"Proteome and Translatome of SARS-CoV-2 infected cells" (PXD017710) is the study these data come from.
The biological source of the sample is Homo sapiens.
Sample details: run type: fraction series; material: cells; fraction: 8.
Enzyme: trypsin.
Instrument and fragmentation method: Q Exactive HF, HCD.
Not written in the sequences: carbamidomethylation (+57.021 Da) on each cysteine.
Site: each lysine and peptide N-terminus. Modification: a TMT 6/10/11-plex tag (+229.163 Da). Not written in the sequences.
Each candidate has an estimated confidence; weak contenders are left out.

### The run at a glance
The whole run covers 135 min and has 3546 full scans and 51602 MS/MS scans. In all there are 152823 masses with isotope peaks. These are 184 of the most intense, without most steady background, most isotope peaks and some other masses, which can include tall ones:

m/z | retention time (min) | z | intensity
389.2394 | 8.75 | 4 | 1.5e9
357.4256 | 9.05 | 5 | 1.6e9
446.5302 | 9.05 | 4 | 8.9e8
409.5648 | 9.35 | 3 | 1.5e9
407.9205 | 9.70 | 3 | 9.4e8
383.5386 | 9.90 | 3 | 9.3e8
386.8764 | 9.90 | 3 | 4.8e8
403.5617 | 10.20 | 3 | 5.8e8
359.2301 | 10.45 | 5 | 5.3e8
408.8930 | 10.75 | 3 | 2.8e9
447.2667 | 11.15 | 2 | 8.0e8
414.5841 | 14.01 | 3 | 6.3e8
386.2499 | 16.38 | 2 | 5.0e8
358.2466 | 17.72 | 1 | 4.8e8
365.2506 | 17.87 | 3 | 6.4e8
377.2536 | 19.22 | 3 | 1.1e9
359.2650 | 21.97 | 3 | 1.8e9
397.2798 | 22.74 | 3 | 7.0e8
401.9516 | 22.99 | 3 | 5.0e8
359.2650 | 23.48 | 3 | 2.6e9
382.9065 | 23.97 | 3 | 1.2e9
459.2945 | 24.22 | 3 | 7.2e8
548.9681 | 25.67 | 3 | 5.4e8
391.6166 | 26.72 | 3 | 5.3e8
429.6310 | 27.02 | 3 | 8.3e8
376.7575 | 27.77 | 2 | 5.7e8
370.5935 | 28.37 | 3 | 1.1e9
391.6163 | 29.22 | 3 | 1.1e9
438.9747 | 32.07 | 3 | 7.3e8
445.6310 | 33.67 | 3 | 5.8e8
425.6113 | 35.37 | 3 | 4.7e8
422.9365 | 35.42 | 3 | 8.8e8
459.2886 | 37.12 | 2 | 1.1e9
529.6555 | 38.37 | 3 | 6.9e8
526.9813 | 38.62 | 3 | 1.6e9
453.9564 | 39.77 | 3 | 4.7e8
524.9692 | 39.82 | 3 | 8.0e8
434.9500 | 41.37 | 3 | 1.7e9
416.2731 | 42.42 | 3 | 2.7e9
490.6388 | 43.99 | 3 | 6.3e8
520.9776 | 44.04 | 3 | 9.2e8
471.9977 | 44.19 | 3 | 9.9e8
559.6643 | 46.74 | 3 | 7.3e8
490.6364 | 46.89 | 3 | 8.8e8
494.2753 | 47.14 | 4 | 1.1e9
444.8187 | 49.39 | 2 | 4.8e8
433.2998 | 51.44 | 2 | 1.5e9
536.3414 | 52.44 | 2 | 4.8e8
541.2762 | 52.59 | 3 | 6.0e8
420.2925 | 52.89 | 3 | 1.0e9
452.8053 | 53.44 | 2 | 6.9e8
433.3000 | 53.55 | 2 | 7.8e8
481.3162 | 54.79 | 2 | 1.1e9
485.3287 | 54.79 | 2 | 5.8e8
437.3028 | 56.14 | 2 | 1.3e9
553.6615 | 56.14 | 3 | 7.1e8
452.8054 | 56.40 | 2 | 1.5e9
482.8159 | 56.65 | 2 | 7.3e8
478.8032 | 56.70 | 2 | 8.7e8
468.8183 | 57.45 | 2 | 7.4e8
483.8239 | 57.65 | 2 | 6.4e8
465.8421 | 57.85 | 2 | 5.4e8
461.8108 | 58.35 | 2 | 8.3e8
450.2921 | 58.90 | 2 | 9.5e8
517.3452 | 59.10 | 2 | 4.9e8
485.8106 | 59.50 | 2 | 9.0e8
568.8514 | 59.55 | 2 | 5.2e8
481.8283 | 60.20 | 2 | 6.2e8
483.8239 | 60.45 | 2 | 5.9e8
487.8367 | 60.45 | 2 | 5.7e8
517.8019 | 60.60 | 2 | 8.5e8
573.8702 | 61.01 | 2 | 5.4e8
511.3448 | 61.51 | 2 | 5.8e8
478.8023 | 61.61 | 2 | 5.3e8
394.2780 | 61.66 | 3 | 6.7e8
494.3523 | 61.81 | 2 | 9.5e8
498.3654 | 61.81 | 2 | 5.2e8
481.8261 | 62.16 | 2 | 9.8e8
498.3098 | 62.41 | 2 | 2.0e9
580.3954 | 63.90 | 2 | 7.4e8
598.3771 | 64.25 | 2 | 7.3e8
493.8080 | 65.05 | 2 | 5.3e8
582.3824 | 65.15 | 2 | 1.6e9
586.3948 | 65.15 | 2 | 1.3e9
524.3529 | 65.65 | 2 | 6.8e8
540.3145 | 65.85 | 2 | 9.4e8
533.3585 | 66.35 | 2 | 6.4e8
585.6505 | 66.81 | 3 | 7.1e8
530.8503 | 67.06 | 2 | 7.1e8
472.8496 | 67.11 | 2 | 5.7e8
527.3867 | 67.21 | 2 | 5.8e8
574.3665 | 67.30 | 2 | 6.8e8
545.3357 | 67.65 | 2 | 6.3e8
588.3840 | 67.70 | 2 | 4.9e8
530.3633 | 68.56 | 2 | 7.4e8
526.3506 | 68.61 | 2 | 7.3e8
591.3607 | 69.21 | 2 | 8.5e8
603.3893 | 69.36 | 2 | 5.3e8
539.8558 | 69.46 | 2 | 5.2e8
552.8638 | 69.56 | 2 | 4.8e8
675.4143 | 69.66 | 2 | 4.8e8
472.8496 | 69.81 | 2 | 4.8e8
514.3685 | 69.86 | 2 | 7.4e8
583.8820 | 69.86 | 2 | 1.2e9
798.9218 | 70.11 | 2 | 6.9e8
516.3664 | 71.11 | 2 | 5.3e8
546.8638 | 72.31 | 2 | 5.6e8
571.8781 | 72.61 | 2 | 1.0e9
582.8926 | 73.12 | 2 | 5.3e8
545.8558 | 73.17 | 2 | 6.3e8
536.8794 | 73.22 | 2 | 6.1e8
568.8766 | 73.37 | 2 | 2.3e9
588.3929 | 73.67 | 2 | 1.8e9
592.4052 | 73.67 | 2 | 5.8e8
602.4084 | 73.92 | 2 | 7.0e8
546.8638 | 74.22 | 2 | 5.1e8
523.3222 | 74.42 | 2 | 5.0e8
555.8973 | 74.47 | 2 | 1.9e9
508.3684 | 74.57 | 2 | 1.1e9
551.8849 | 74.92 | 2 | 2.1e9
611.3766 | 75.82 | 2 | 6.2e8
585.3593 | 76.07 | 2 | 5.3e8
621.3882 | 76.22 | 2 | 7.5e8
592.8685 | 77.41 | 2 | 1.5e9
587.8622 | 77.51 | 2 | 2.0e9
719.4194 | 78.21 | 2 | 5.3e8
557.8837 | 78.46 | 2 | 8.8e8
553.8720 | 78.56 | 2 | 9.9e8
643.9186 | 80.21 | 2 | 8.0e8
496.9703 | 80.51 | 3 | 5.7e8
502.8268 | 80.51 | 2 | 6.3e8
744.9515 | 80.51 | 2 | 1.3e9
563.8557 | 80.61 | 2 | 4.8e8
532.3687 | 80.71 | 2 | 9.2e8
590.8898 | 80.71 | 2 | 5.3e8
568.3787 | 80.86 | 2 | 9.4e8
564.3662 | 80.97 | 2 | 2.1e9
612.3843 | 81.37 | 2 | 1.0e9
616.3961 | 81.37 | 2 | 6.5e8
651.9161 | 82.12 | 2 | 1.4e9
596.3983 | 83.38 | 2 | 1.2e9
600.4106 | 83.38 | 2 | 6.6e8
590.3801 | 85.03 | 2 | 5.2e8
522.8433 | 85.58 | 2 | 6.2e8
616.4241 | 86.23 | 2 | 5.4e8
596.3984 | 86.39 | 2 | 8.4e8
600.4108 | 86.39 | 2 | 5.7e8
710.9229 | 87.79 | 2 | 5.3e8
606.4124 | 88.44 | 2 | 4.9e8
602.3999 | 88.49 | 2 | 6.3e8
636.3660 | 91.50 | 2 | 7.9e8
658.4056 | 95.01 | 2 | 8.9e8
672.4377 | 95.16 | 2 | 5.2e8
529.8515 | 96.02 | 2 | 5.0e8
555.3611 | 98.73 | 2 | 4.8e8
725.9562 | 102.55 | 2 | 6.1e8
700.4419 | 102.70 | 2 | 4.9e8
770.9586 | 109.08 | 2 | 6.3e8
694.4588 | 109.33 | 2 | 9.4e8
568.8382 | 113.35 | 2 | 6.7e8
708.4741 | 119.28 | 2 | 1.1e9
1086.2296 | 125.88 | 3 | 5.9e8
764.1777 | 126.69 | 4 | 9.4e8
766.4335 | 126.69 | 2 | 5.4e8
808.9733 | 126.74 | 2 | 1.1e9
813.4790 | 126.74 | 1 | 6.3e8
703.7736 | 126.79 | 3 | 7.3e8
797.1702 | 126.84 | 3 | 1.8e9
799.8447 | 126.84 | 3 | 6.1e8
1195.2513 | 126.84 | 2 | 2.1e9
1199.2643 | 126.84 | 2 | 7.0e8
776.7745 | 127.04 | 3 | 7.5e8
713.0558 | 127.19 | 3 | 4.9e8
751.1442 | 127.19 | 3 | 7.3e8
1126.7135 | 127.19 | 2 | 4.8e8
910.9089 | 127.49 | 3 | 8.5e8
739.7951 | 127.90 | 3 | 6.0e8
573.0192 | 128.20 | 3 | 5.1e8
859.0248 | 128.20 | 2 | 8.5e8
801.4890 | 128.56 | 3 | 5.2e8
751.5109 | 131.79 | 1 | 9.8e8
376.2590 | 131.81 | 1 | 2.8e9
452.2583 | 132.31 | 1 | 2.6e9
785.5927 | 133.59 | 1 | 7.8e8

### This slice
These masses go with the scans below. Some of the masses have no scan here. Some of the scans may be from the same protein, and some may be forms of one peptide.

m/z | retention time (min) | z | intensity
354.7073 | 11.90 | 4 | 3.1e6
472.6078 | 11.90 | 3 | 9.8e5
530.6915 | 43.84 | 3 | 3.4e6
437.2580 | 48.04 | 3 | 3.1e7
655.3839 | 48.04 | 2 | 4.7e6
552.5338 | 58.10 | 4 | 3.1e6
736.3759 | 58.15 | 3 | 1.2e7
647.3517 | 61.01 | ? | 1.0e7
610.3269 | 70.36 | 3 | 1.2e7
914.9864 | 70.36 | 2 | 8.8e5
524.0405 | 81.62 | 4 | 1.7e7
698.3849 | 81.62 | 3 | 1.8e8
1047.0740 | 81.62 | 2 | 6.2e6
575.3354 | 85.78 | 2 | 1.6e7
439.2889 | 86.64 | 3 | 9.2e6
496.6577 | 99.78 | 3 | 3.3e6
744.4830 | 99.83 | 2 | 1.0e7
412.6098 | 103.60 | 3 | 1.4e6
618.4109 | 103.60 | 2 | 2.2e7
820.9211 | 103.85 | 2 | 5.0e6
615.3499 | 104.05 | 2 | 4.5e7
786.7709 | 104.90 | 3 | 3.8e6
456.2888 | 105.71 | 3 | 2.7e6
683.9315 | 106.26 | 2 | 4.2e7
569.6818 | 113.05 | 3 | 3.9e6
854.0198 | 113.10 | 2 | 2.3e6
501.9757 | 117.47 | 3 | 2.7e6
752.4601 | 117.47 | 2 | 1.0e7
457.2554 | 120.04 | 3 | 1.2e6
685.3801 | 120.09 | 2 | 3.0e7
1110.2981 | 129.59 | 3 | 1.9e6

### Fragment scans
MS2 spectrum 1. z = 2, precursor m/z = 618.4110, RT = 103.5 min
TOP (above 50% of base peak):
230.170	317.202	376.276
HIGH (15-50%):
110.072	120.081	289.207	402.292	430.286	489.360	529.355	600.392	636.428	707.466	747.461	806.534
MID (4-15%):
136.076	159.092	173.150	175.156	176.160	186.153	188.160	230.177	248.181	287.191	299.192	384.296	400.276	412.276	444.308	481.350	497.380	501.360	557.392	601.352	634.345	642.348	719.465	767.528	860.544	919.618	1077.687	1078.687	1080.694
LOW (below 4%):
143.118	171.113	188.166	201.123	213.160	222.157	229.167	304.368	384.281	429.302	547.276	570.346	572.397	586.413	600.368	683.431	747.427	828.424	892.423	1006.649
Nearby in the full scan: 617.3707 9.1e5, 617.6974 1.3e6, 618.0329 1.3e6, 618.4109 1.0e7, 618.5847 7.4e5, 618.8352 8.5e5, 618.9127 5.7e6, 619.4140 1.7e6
ID: SIVAFLK, confident, 99%
Source protein: Protein disulfide-isomerase A5 (PDIA5, Q14554)
Identified fragments:
immonium F	120.081
VA-CO internal	143.118
VA internal	171.113
IV internal	213.160
whole tag	230.170
a1	289.207
b1	317.202
y1	376.276
a2	402.292
b2-H2O	412.276
b2	430.286
y2	489.360
a3	501.360
b3	529.355
a4	572.397
b4	600.392
y3	636.428
y4	707.466
a5	719.465
b5	747.461
y5	806.534
b6	860.544
y6	919.618

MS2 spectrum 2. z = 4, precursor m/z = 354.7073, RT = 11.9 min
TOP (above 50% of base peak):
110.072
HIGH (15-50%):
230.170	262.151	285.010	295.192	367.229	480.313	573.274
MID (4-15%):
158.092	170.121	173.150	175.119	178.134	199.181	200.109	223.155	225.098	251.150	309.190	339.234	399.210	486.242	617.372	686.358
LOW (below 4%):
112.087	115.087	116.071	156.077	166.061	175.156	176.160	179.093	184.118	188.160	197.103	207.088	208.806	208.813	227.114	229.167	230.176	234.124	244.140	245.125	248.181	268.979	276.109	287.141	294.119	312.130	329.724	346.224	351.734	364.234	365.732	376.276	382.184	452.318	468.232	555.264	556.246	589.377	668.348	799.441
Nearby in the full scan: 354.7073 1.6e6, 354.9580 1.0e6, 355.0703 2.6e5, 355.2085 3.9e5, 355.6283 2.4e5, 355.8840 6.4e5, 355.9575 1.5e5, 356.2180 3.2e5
ID: HLHLISSHSR, confident, 99%
Source protein: Tubulin-specific chaperone D (TBCD, Q9BTW9)
Identified fragments:
immonium H	110.072
immonium R-NH3	112.087
y1-NH3	158.092
y1	175.119
b1^2+	184.118
SH-CO internal	197.103
y3^2+	200.109
SH-H2O internal	207.088
LH-CO internal	223.155
SH internal	225.098
whole tag	230.170
y2-H2O	244.140
y2-NH3	245.125
LH internal	251.150
y2	262.151
y5^2+	287.141
SSH-H2O internal	294.119
b3^2+	309.190
SSH internal	312.130
a1	339.234
LHL internal	364.234
b4^2+	365.732
b1	367.229
y3-NH3	382.184
y3	399.210
a2	452.318
y4-H2O	468.232
b2	480.313
y4	486.242
y5-H2O	555.264
y5-NH3	556.246
y5	573.274
a3	589.377
b3	617.372
y6-H2O	668.348
y6	686.358
y7	799.441

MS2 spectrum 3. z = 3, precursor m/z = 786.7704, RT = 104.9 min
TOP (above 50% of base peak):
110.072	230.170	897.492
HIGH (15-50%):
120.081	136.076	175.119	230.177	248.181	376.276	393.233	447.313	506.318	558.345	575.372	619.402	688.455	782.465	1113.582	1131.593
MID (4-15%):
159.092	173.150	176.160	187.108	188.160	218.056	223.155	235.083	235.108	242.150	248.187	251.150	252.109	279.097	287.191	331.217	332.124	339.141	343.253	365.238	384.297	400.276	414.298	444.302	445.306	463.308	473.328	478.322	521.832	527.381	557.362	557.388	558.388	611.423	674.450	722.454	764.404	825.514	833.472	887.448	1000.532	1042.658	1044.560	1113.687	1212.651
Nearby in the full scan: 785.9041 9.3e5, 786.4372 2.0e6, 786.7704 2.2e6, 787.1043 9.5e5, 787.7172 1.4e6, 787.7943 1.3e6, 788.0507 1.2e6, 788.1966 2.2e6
ID: YILYDFSVTSNHLQAK at M+1, confident, 99%
Source protein: Probable maltase-glucoamylase 2 (MGAM2, Q2M2H8)
Identified fragments:
immonium H	110.072
immonium F	120.081
immonium Y	136.076
SV internal	187.108
HL-CO internal	223.155
whole tag	230.170
FS internal	235.108
LQ internal	242.150
HL internal	251.150
NH internal	252.109
YD internal	279.097
SNH internal	339.141
a1	365.238
y1	376.276
b1	393.233
y2	447.313
a2	478.322
b2	506.318
y3-H2O	557.362
y3-NH3	558.345
y3	575.372
b3	619.402
y4	688.455
b4	782.465
y5	825.514
b5	897.492
b6	1044.560
b7-H2O	1113.582
b7	1131.593
b8-H2O	1212.651

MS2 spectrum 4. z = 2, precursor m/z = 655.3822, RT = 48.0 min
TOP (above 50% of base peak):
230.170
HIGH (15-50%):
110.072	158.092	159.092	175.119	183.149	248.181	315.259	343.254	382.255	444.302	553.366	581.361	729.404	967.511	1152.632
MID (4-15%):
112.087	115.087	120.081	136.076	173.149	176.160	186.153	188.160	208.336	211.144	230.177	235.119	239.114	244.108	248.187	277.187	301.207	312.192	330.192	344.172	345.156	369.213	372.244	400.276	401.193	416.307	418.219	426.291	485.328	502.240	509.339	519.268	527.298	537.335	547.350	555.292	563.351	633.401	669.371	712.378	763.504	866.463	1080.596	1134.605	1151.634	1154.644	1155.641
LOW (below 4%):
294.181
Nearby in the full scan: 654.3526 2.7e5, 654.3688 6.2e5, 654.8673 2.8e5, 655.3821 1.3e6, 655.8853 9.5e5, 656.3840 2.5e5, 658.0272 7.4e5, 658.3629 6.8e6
ID: LTHPITGWR, confident, 99%
Source protein: Lysophosphatidylcholine acyltransferase 2 (LPCAT2, Q7L5N7)
Identified fragments:
immonium H	110.072
immonium R-NH3	112.087
y1-NH3	158.092
immonium W	159.092
y1	175.119
PI-CO internal	183.149
PI internal	211.144
whole tag	230.170
HP internal	235.119
TH internal	239.114
GW internal	244.108
PIT-H2O internal	294.181
PIT internal	312.192
a1	315.259
b1	343.254
y2-NH3	344.172
TGW internal	345.156
PITG internal	369.213
y3-NH3	401.193
a2	416.307
y3	418.219
b2-H2O	426.291
b2	444.302
y4-NH3	502.240
y4	519.268
a3	553.366
PITGW internal	555.292
b3-H2O	563.351
b3	581.361
y6-NH3	712.378
y6	729.404
y7	866.463
y8	967.511

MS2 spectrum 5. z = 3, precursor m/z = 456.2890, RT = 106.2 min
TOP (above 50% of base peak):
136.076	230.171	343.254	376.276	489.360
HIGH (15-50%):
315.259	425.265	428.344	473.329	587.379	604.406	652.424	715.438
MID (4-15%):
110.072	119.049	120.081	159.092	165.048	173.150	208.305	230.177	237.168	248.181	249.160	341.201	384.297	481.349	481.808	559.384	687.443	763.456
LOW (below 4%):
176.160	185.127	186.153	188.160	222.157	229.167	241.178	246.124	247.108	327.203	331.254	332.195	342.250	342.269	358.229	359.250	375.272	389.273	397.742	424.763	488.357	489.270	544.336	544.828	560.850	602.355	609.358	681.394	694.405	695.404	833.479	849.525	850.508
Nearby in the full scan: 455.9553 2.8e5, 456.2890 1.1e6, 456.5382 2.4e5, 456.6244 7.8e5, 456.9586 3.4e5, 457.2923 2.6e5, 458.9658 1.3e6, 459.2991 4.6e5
ID: LIMQYLK, fairly confident, 95%
Source protein: WD40 repeat-containing protein SMU1 (SMU1, Q2TAY7)
Identified fragments:
immonium Y	136.076
whole tag	230.171
a1	315.259
b1	343.254
y1-NH3	359.250
y1	376.276
a2	428.344
y2	489.360
a3	559.384
b3	587.379
y3	652.424
a4	687.443
b4	715.438
y4-NH3	763.456

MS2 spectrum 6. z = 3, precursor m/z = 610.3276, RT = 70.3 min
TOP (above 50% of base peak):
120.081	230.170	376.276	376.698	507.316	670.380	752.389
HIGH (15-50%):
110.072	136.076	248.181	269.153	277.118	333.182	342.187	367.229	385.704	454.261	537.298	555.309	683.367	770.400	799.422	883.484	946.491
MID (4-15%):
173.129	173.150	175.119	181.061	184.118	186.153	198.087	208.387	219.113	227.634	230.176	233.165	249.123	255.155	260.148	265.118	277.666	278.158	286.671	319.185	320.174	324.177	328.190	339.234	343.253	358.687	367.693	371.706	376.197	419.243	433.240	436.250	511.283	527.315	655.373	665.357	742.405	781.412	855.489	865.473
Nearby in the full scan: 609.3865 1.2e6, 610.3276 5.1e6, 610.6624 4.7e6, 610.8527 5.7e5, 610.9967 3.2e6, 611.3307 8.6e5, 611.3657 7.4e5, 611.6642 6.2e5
ID: HSTQSLFEYMK, confident, 99%
Source protein: Tubulin-specific chaperone D (TBCD, Q9BTW9)
Identified fragments:
immonium H	110.072
immonium F	120.081
immonium Y	136.076
b1^2+	184.118
b2^2+	227.634
whole tag	230.170
FE-CO internal	249.123
b3-H2O^2+	269.153
FE internal	277.118
b3^2+	278.158
b4-H2O^2+	333.182
a1	339.234
b4^2+	342.187
b1	367.229
y1	376.276
b5-H2O^2+	376.698
b5^2+	385.704
b6-H2O^2+	433.240
b2-H2O	436.250
b2	454.261
y2	507.316
a3	527.315
b3-H2O	537.298
b3	555.309
a4	655.373
b4-H2O	665.357
y3	670.380
b4	683.367
a5	742.405
b5-H2O	752.389
b5	770.400
y4-H2O	781.412
y4	799.422
a6	855.489
b6-H2O	865.473
b6	883.484
y5	946.491

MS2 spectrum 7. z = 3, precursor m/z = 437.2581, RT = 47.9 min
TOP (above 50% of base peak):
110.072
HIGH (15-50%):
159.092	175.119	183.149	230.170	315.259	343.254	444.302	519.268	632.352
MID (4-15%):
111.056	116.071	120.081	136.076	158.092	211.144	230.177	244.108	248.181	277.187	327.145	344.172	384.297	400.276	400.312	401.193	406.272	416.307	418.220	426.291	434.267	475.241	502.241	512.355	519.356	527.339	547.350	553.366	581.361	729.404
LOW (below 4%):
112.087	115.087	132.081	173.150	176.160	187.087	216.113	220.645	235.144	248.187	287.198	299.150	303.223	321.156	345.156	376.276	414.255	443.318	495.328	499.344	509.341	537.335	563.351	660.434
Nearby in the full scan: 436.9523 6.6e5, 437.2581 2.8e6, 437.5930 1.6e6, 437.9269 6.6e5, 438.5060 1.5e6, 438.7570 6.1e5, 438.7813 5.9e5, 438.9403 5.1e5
Same neutral mass as scan 4, at another charge and at about the same time. Recurring here: that scan's b1, b2, b3, y1, y3, y4 and y6.
ID: LTHPITGWR, confident, 99%
Source protein: Lysophosphatidylcholine acyltransferase 2 (LPCAT2, Q7L5N7)
Identified fragments:
immonium H	110.072
immonium R-NH3	112.087
y1-NH3	158.092
immonium W	159.092
y1	175.119
PI-CO internal	183.149
PI internal	211.144
GW-CO internal	216.113
whole tag	230.170
GW internal	244.108
a1	315.259
TGW-H2O internal	327.145
b1	343.254
y2-NH3	344.172
TGW internal	345.156
y3-NH3	401.193
a2	416.307
y3	418.220
b2-H2O	426.291
b2	444.302
y4-NH3	502.241
y4	519.268
a3	553.366
b3-H2O	563.351
b3	581.361
y5	632.352
y6	729.404

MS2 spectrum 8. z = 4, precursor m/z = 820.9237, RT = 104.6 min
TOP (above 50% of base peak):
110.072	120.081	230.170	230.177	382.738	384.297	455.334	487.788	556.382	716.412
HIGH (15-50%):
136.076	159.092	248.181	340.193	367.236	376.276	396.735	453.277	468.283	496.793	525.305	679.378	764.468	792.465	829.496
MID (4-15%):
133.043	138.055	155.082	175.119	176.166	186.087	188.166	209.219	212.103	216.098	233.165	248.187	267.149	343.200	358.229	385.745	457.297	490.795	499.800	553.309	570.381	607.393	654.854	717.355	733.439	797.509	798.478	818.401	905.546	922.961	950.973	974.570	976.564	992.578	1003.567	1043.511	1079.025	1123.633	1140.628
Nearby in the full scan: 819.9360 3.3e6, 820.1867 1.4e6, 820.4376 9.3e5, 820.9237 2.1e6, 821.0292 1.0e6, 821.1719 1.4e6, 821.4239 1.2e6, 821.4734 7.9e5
ID: IINNNYM(+15.99)DTDNLMFTDITILGMDK at M+1, doubtful, 25% / IINNNYMDTDNLM(+15.99)FTDITILGMDK at M+1, doubtful, 15% / none of these, tentative, 60%
The peaks do not settle the modification site.
Source protein: Probable maltase-glucoamylase 2 (MGAM2, Q2M2H8), if the peptide is right
Identified fragments, taking the likeliest candidate:
immonium F	120.081
immonium Y	136.076
y4^2+	340.193
y1	376.276
y5^2+	396.735
y6^2+	453.277
b3	570.381
y4	679.378
y5	792.465
b5	798.478
y6	905.546

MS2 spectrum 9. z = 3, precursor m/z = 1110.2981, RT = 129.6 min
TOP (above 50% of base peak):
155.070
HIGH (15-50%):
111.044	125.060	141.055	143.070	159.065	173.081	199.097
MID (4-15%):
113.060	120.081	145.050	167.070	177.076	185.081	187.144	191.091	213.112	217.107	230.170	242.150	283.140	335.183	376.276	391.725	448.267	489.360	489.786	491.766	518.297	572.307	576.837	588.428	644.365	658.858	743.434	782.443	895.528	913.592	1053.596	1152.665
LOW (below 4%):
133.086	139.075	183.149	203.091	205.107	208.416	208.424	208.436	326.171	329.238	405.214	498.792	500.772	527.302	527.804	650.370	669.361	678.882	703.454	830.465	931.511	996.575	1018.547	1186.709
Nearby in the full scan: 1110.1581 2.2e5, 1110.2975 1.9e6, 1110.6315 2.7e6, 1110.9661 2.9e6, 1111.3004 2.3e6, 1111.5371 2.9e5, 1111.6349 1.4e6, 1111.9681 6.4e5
ID: PMNPLITGVFGAIAGAASVFGNTPLDVIK, fairly confident, 90%
Source protein: Tricarboxylate transport protein, mitochondrial (SLC25A1, P53007)
Identified fragments:
immonium F	120.081
whole tag	230.170
y1	376.276
y2	489.360
b3	572.307
y3	588.428
b4	669.361
y4	703.454
b5	782.443
b6	895.528
y6	913.592
b7	996.575
b8	1053.596
b9	1152.665

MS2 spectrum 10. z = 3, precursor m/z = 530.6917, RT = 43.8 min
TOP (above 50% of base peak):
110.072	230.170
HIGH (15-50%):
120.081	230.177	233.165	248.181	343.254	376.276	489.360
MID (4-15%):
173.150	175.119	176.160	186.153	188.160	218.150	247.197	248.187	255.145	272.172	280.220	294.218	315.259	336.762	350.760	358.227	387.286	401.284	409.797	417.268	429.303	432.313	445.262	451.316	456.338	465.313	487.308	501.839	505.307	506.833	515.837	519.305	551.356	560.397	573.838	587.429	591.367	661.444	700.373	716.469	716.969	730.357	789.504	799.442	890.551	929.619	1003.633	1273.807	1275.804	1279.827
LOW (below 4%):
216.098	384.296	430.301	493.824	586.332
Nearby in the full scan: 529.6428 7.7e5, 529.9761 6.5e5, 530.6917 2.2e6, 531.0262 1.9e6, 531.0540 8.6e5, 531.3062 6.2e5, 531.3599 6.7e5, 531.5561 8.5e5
ID: KITQTALK, confident, 99%
Source protein: Lysophosphatidylcholine acyltransferase 2 (LPCAT2, Q7L5N7)
Identified fragments:
whole tag	230.170
b1^2+	294.218
b2^2+	350.760
y1	376.276
b3^2+	401.284
b4^2+	465.313
y2	489.360
b5-H2O^2+	506.833
b5^2+	515.837
b6^2+	551.356
y3	560.397
b1	587.429
y4	661.444
y5	789.504
y6	890.551
b4	929.619
y7	1003.633

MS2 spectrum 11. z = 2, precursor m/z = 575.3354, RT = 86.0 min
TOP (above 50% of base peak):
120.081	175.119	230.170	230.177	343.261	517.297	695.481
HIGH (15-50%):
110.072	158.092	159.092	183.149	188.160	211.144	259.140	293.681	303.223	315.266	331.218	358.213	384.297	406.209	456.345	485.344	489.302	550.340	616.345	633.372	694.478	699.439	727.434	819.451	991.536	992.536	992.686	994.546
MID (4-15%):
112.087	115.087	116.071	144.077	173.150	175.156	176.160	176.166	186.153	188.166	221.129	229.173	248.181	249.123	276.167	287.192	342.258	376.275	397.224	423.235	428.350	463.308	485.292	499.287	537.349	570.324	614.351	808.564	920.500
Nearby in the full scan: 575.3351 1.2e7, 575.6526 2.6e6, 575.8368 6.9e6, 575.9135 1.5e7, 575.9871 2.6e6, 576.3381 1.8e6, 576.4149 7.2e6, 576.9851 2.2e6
ID: TWPIFTR, confident, 99%
Source protein: Probable maltase-glucoamylase 2 (MGAM2, Q2M2H8) (or a close relative)
Identified fragments:
immonium R-NH3	112.087
immonium F	120.081
y1-NH3	158.092
immonium W	159.092
y1	175.119
whole tag	230.170
y2-NH3	259.140
y2	276.167
a1	303.223
b1	331.218
PIF internal	358.213
WPI internal	397.224
y3-NH3	406.209
y3	423.235
a2	489.302
b2-H2O	499.287
b2	517.297
b3	614.351
y5-NH3	616.345
y5	633.372
a4	699.439
b4	727.434
y6	819.451

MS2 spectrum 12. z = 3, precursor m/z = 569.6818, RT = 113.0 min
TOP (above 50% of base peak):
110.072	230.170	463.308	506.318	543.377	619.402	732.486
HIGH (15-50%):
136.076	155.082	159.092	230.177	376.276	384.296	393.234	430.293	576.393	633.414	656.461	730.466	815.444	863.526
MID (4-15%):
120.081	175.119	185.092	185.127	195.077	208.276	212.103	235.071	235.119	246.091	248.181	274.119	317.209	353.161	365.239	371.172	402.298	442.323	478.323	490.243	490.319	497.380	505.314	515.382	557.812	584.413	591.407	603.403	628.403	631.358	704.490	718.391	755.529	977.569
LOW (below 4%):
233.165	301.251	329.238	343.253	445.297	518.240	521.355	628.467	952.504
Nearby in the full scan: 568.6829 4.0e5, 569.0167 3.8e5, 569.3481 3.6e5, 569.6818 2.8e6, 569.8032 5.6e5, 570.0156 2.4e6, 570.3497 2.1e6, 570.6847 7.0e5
ID: YLIIMNPGISK, confident, 99%
Source protein: Probable maltase-glucoamylase 2 (MGAM2, Q2M2H8)
Identified fragments:
immonium Y	136.076
PG internal	155.082
NP internal	212.103
whole tag	230.170
MN internal	246.091
y4^2+	317.209
a1	365.239
y1	376.276
b1	393.234
y2-H2O	445.297
y2	463.308
a2	478.323
b2	506.318
y3	576.393
a3	591.407
b3	619.402
y4	633.414
a4	704.490
y5	730.466
b4	732.486
b5	863.526
b6	977.569

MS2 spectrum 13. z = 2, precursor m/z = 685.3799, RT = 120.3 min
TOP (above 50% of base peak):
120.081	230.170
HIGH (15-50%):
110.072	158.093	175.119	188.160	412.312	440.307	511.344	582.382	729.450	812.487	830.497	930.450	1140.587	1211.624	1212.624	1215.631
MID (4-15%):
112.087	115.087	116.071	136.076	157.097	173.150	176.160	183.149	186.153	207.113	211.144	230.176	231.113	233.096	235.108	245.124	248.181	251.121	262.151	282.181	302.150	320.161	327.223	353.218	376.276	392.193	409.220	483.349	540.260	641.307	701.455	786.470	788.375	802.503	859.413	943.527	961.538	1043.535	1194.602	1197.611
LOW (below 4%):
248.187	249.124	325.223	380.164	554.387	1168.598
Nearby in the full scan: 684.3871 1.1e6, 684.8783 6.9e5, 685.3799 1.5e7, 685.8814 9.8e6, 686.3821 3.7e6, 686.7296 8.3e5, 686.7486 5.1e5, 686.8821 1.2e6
ID: PLAAFTMFSR, confident, 99%
Source protein: Lysosomal protective protein (CTSA, P10619)
Identified fragments:
immonium R-NH3	112.087
immonium F	120.081
y1-NH3	158.093
y1	175.119
FS-CO internal	207.113
whole tag	230.170
FT-H2O internal	231.113
TM internal	233.096
FS internal	235.108
y2-NH3	245.124
FT internal	249.124
y2	262.151
AFT-H2O internal	302.150
AFT internal	320.161
b1	327.223
FTM internal	380.164
y3-NH3	392.193
y3	409.220
a2	412.312
b2	440.307
a3	483.349
b3	511.344
y4	540.260
a4	554.387
b4	582.382
y5	641.307
a5	701.455
b5	729.450
y6	788.375
a6	802.503
b6-H2O	812.487
b6	830.497
y7	859.413
y8	930.450
b7-H2O	943.527
b7	961.538
y9	1043.535

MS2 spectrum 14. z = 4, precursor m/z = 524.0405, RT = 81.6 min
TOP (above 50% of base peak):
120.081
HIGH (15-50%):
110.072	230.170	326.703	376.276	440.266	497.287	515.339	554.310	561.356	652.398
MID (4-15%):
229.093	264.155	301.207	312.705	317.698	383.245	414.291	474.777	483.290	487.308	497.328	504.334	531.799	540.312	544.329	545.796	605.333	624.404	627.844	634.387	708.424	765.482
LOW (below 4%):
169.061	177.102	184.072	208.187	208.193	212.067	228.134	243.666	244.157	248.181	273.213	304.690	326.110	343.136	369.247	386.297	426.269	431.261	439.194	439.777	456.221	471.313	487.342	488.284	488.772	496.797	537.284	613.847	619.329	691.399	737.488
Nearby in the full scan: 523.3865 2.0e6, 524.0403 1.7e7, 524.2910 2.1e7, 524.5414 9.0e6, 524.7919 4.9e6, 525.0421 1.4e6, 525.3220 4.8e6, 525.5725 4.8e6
ID: AITHLNNNFMFGQK, confident, 99%
Source protein: Heterogeneous nuclear ribonucleoprotein L (HNRNPL, P14866)
Identified fragments:
immonium H	110.072
immonium F	120.081
LN internal	228.134
NN internal	229.093
whole tag	230.170
y2-NH3^2+	244.157
a1	273.213
b1	301.207
b4-H2O^2+	317.698
b4^2+	326.703
NNN internal	343.136
y1	376.276
b5^2+	383.245
a2	386.297
b2	414.291
b6-H2O^2+	431.261
b6^2+	440.266
LNNN internal	456.221
y2-NH3	487.308
a3	487.342
b7-H2O^2+	488.284
b7-NH3^2+	488.772
b7^2+	497.287
b3-H2O	497.328
y2	504.334
b3	515.339
y3-NH3	544.329
b8-NH3^2+	545.796
b8^2+	554.310
y3	561.356
b9-NH3^2+	619.329
a4	624.404
b9^2+	627.844
b4-H2O	634.387
b4	652.398
y4-NH3	691.399
y4	708.424
a5	737.488
b5	765.482

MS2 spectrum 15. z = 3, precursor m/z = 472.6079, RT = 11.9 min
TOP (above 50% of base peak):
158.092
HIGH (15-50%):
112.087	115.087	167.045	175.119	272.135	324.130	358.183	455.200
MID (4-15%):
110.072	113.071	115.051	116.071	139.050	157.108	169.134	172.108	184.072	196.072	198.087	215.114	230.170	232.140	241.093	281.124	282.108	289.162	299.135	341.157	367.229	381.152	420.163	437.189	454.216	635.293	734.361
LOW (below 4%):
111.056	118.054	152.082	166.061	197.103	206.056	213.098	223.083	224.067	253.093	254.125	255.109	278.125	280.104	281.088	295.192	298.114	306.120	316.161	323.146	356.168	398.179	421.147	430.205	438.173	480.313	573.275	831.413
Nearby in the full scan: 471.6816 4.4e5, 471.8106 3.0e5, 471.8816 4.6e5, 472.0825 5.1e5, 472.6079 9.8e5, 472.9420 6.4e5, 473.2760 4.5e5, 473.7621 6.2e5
Same neutral mass as scan 2, at another charge and at about the same time. The peaks in common include scan 2's b1, b2, y1 and y5.
ID: HLHLISSHSR, fairly confident, 85% / none of these, doubtful, 15%
Source protein: Tubulin-specific chaperone D (TBCD, Q9BTW9)
Identified fragments:
immonium H	110.072
immonium R-NH3	112.087
y1-H2O	157.108
y1-NH3	158.092
y1	175.119
whole tag	230.170
b1	367.229
b2	480.313
y5	573.275

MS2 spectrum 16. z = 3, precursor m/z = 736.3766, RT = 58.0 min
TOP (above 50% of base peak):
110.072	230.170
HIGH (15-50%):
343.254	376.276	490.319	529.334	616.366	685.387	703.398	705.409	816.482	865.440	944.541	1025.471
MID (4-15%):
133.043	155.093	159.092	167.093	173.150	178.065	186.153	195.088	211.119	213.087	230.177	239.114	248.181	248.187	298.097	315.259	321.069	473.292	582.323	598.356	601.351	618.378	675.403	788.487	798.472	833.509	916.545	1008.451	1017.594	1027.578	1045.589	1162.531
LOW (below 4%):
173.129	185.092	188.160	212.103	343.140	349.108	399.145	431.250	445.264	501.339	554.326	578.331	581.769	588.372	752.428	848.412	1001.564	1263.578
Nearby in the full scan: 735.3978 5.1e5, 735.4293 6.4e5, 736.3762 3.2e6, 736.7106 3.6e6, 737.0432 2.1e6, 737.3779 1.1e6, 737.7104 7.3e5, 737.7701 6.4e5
ID: LWSSLQTHCCSQNK, confident, 99%
Source protein: Lysosomal protective protein (CTSA, P10619)
Identified fragments:
immonium H	110.072
immonium C(cam)	133.043
immonium W	159.092
TH-CO internal	211.119
whole tag	230.170
TH internal	239.114
HC internal	298.097
a1	315.259
CC internal	321.069
b1	343.254
y1	376.276
THC internal	399.145
y2-NH3	473.292
y2	490.319
a2	501.339
b2	529.334
y7^2+	581.769
a3	588.372
b3-H2O	598.356
y3-NH3	601.351
b3	616.366
y3	618.378
a4	675.403
b4-H2O	685.387
b4	703.398
y4	705.409
a5	788.487
b5-H2O	798.472
b5	816.482
y5-NH3	848.412
y5	865.440
a6	916.545
b6	944.541
y6-NH3	1008.451
a7	1017.594
y6	1025.471
b7-H2O	1027.578
b7	1045.589
y7	1162.531
y8	1263.578

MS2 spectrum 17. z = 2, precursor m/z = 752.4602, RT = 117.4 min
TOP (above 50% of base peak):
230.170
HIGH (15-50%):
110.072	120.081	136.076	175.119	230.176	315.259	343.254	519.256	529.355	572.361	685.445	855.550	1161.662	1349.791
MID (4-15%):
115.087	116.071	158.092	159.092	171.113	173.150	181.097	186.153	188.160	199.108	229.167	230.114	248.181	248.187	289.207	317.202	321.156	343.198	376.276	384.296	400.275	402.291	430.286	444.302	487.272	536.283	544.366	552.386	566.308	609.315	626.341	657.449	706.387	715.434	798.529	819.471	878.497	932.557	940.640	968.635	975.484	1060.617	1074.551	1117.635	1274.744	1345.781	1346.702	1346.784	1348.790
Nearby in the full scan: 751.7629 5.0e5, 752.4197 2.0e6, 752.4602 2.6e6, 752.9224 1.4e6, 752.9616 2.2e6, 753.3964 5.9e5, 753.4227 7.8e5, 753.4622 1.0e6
ID: ITQLLGLPTYR, confident, 99%
Source protein: Tubulin-specific chaperone D (TBCD, Q9BTW9)
Identified fragments:
immonium Y	136.076
y1-NH3	158.092
y1	175.119
whole tag	230.170
a1	315.259
y2-NH3	321.156
TQL internal	343.198
b1	343.254
b2	444.302
y4-NH3	519.256
y4	536.283
a3	544.366
b3	572.361
a4	657.449
b4	685.445
y6	706.387
b5	798.529
y7	819.471
b6	855.550
y8	932.557
a7	940.640
b7	968.635
y9	1060.617
y10	1161.662
Apparently also in the isolation window: SIVWYPPWAR (2+, m/z 752.42): b2 430.286, b3 529.355, y5 626.341, b4 715.434, b5 878.497, y7 975.484, y8 1074.551

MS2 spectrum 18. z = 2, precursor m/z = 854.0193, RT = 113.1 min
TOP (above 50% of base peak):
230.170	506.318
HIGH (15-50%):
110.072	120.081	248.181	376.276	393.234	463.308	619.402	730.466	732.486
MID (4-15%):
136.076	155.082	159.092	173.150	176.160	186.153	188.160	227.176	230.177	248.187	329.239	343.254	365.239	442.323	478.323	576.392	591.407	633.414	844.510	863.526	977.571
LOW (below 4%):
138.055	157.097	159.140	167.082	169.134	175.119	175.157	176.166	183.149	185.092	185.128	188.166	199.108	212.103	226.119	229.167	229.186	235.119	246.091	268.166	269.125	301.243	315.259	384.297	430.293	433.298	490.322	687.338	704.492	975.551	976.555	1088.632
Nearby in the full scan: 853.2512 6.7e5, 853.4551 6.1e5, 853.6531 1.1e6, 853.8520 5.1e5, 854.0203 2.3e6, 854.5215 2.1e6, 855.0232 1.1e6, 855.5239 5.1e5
The same neutral mass as scan 12, in a different charge state and at about the same time. The peaks in common include scan 12's b4, b5, b6, y1, y2, y3, y4 and y5.
ID: YLIIMNPGISK, confident, 99%
Source protein: Probable maltase-glucoamylase 2 (MGAM2, Q2M2H8)
Identified fragments:
immonium Y	136.076
PG internal	155.082
NP internal	212.103
LI internal	227.176
whole tag	230.170
MN internal	246.091
PGI internal	268.166
NPG internal	269.125
a1	365.239
y1	376.276
b1	393.234
y2	463.308
a2	478.323
b2	506.318
y3	576.392
a3	591.407
b3	619.402
y4	633.414
a4	704.492
y5	730.466
b4	732.486
y6	844.510
b5	863.526
y7	975.551
y7 isotope	976.555
b6	977.571
y8	1088.632

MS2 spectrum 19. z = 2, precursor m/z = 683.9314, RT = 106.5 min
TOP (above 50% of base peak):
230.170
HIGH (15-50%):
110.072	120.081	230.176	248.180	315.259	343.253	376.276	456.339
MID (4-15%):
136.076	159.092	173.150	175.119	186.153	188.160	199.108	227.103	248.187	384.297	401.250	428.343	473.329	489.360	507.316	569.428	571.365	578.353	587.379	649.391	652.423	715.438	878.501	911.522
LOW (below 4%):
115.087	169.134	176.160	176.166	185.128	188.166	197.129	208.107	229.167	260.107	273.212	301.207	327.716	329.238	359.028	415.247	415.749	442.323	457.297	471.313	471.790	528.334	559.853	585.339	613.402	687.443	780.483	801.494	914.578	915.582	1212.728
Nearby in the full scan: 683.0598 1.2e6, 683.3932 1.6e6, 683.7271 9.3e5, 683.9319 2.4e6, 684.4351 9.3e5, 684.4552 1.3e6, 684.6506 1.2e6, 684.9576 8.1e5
The same neutral mass as scan 5, in a different charge state and at about the same time. Shared peaks include scan 5's b1, b3, b4, y1, y2 and y3.
ID: LIMQYLK, confident, 99%
Source protein: WD40 repeat-containing protein SMU1 (SMU1, Q2TAY7)
Identified fragments:
immonium Y	136.076
whole tag	230.170
a1	315.259
b1	343.253
y1	376.276
a2	428.343
b2	456.339
y2	489.360
b3	587.379
y3	652.423
a4	687.443
b4	715.438
y4	780.483
b5	878.501
y5	911.522

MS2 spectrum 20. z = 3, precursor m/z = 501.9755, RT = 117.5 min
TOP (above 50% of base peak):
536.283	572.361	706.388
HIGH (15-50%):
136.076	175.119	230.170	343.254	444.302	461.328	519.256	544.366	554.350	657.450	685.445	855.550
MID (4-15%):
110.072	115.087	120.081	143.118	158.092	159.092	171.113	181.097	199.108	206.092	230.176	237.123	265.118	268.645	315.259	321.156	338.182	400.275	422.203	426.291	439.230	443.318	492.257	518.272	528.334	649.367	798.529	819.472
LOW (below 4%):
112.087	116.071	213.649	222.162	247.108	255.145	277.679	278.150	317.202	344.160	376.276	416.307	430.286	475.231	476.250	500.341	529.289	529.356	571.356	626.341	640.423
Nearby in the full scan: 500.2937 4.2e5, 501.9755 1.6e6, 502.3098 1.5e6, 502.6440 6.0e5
Same neutral mass as scan 17, at another charge and at about the same time. Recurring here: that scan's b3, b4, b5, b6, y1, y4, y6 and y7.
ID: ITQLLGLPTYR, confident, 99%
Source protein: Tubulin-specific chaperone D (TBCD, Q9BTW9)
Identified fragments:
immonium R-NH3	112.087
immonium Y	136.076
LG-CO internal	143.118
y1-NH3	158.092
LG internal	171.113
y1	175.119
PT-H2O internal	181.097
PT internal	199.108
whole tag	230.170
TY-CO internal	237.123
TY-H2O internal	247.108
TY internal	265.118
y4^2+	268.645
a1	315.259
y2-NH3	321.156
y2	338.182
b1	343.254
a2	416.307
y3-NH3	422.203
b2-H2O	426.291
y3	439.230
b2	444.302
y4-H2O	518.272
y4-NH3	519.256
y4	536.283
a3	544.366
b3-H2O	554.350
b3	572.361
y5	649.367
a4	657.450
b4	685.445
y6	706.388
b5	798.529
y7	819.472
b6	855.550

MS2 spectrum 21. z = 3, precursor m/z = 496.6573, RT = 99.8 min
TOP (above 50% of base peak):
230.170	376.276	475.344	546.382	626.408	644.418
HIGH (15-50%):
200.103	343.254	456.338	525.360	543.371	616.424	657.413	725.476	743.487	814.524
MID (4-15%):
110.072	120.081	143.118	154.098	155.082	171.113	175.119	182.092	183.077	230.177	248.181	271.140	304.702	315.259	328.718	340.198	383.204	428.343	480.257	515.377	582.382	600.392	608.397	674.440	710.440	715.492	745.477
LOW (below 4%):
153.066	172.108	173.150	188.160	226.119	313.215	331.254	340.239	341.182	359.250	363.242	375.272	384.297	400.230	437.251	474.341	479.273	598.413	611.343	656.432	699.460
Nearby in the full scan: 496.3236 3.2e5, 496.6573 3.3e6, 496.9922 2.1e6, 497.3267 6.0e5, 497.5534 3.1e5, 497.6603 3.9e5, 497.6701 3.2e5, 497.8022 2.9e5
ID: LLSTVAQAVK, confident, 99%
Source protein: Protein disulfide-isomerase A5 (PDIA5, Q14554)
Identified fragments:
VA-CO internal	143.118
VA internal	171.113
AQ-CO internal	172.108
AQ internal	200.103
whole tag	230.170
AQA internal	271.140
a1	315.259
b1	343.254
y1-NH3	359.250
y1	376.276
a2	428.343
b2	456.338
y2	475.344
a3	515.377
b3-H2O	525.360
b3	543.371
y3	546.382
a4	616.424
b4-H2O	626.408
b4	644.418
y4-H2O	656.432
y4-NH3	657.413
y4	674.440
a5	715.492
b5-H2O	725.476
b5	743.487
y5	745.477
b6	814.524

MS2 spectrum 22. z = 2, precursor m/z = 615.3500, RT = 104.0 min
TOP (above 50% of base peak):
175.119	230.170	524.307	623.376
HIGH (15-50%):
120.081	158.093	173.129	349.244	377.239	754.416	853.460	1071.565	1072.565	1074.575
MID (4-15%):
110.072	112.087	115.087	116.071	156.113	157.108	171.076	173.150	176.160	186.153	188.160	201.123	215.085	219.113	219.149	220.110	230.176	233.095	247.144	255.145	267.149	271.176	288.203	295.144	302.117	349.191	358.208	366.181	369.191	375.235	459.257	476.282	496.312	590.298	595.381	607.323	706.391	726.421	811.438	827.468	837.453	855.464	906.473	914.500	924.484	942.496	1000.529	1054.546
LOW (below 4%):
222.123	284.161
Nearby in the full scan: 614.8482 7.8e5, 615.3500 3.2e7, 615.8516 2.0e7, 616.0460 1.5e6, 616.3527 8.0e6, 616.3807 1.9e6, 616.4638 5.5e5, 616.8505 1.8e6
ID: FFVMTSLR, confident, 99%
Source protein: Tricarboxylate transport protein, mitochondrial (SLC25A1, P53007)
Identified fragments:
immonium R-NH3	112.087
immonium F	120.081
y1-H2O	157.108
y1-NH3	158.093
SL-CO internal	173.129
y1	175.119
SL internal	201.123
MT-H2O internal	215.085
FV-CO internal	219.149
whole tag	230.170
MT internal	233.095
FV internal	247.144
y2-NH3	271.176
y2	288.203
a1	349.244
y3-NH3	358.208
y3	375.235
b1	377.239
y4-NH3	459.257
y4	476.282
a2	496.312
b2	524.307
y5-NH3	590.298
a3	595.381
y5	607.323
b3	623.376
y6	706.391
a4	726.421
b4	754.416
a5	827.468
b5-H2O	837.453
y7	853.460
b5	855.464
a6	914.500
b6-H2O	924.484
b6	942.496

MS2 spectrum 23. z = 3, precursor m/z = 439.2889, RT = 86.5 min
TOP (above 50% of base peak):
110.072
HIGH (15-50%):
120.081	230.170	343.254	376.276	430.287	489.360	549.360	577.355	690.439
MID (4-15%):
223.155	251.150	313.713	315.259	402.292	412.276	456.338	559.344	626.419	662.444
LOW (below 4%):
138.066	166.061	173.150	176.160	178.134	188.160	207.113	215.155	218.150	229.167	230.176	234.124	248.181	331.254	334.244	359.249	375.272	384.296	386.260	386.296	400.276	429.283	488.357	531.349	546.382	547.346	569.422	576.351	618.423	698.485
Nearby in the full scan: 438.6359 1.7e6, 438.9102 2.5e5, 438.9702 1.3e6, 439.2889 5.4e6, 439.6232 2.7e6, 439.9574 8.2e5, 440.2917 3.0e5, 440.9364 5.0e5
ID: ISFLHLK, fairly confident, 95%
Source protein: Probable maltase-glucoamylase 2 (MGAM2, Q2M2H8) (or a close relative)
Identified fragments:
immonium H	110.072
immonium F	120.081
LH-CO internal	223.155
whole tag	230.170
LH internal	251.150
y3^2+	313.713
a1	315.259
b1	343.254
y1-NH3	359.249
y1	376.276
a2	402.292
b2-H2O	412.276
b2	430.287
y2	489.360
a3	549.360
b3-H2O	559.344
b3	577.355
y3	626.419
a4	662.444
b4	690.439

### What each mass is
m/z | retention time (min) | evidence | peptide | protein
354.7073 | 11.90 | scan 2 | HLHLISSHSR | TBCD
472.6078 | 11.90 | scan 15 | HLHLISSHSR | TBCD
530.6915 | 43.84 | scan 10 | KITQTALK | LPCAT2
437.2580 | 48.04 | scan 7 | LTHPITGWR | LPCAT2
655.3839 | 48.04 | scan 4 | LTHPITGWR | LPCAT2
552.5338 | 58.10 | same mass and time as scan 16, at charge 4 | LWSSLQTHCCSQNK | CTSA
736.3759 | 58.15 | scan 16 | LWSSLQTHCCSQNK | CTSA
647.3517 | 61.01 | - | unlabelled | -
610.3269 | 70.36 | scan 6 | HSTQSLFEYMK | TBCD
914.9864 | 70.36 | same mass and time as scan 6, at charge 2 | HSTQSLFEYMK | TBCD
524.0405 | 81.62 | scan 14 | AITHLNNNFMFGQK | HNRNPL
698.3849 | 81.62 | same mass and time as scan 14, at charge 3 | AITHLNNNFMFGQK | HNRNPL
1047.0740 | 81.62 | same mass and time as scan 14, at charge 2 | AITHLNNNFMFGQK | HNRNPL
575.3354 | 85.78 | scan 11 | TWPIFTR | MGAM2 (or a close relative)
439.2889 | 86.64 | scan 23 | ISFLHLK | MGAM2 (or a close relative)
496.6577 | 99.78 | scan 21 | LLSTVAQAVK | PDIA5
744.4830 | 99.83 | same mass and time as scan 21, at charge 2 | LLSTVAQAVK | PDIA5
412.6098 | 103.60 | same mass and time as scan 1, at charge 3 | SIVAFLK | PDIA5
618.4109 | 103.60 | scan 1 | SIVAFLK | PDIA5
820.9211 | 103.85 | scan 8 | IINNNYM(+15.99)DTDNLMFTDITILGMDK at M+1 (only a guess) | MGAM2, if the peptide is right
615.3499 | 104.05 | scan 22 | FFVMTSLR | SLC25A1
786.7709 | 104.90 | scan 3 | YILYDFSVTSNHLQAK at M+1 | MGAM2
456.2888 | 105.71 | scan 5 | LIMQYLK | SMU1
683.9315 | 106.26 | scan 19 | LIMQYLK | SMU1
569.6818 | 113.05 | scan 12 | YLIIMNPGISK | MGAM2
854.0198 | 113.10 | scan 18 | YLIIMNPGISK | MGAM2
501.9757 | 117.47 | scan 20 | ITQLLGLPTYR | TBCD
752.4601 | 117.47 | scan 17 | ITQLLGLPTYR | TBCD
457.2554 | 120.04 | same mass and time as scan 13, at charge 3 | PLAAFTMFSR | CTSA
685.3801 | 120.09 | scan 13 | PLAAFTMFSR | CTSA
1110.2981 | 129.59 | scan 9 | PMNPLITGVFGAIAGAASVFGNTPLDVIK | SLC25A1

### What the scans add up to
- Scans 1 and 21: 2 peptides of Protein disulfide-isomerase A5 (PDIA5, Q14554). These scans cover residues 66-75 and 130-136 of its 519 residues.
- Scans 2, 6, 15, 17 and 20: 3 peptides of Tubulin-specific chaperone D (TBCD, Q9BTW9). These scans cover residues 713-722, 969-979 and 1000-1010 of its 1192 residues.
- Scans 3, 11, 12, 18 and 23: 4 peptides of Probable maltase-glucoamylase 2 (MGAM2, Q2M2H8). These scans cover residues 237-243, 402-412, 819-834 and 991-997 of its 2515 residues. 2 of the peptides could also come from a close relative. Scan 8 may belong here too.
- Scans 4, 7 and 10: 2 peptides of Lysophosphatidylcholine acyltransferase 2 (LPCAT2, Q7L5N7). These scans cover residues 95-103 and 105-112 of its 544 residues.
- Scans 9 and 22: 2 peptides of Tricarboxylate transport protein, mitochondrial (SLC25A1, P53007). These scans cover residues 199-206 and 217-245 of its 311 residues.
- Scans 13 and 16: 2 peptides of Lysosomal protective protein (CTSA, P10619). These scans cover residues 232-245 and 464-473 of its 480 residues.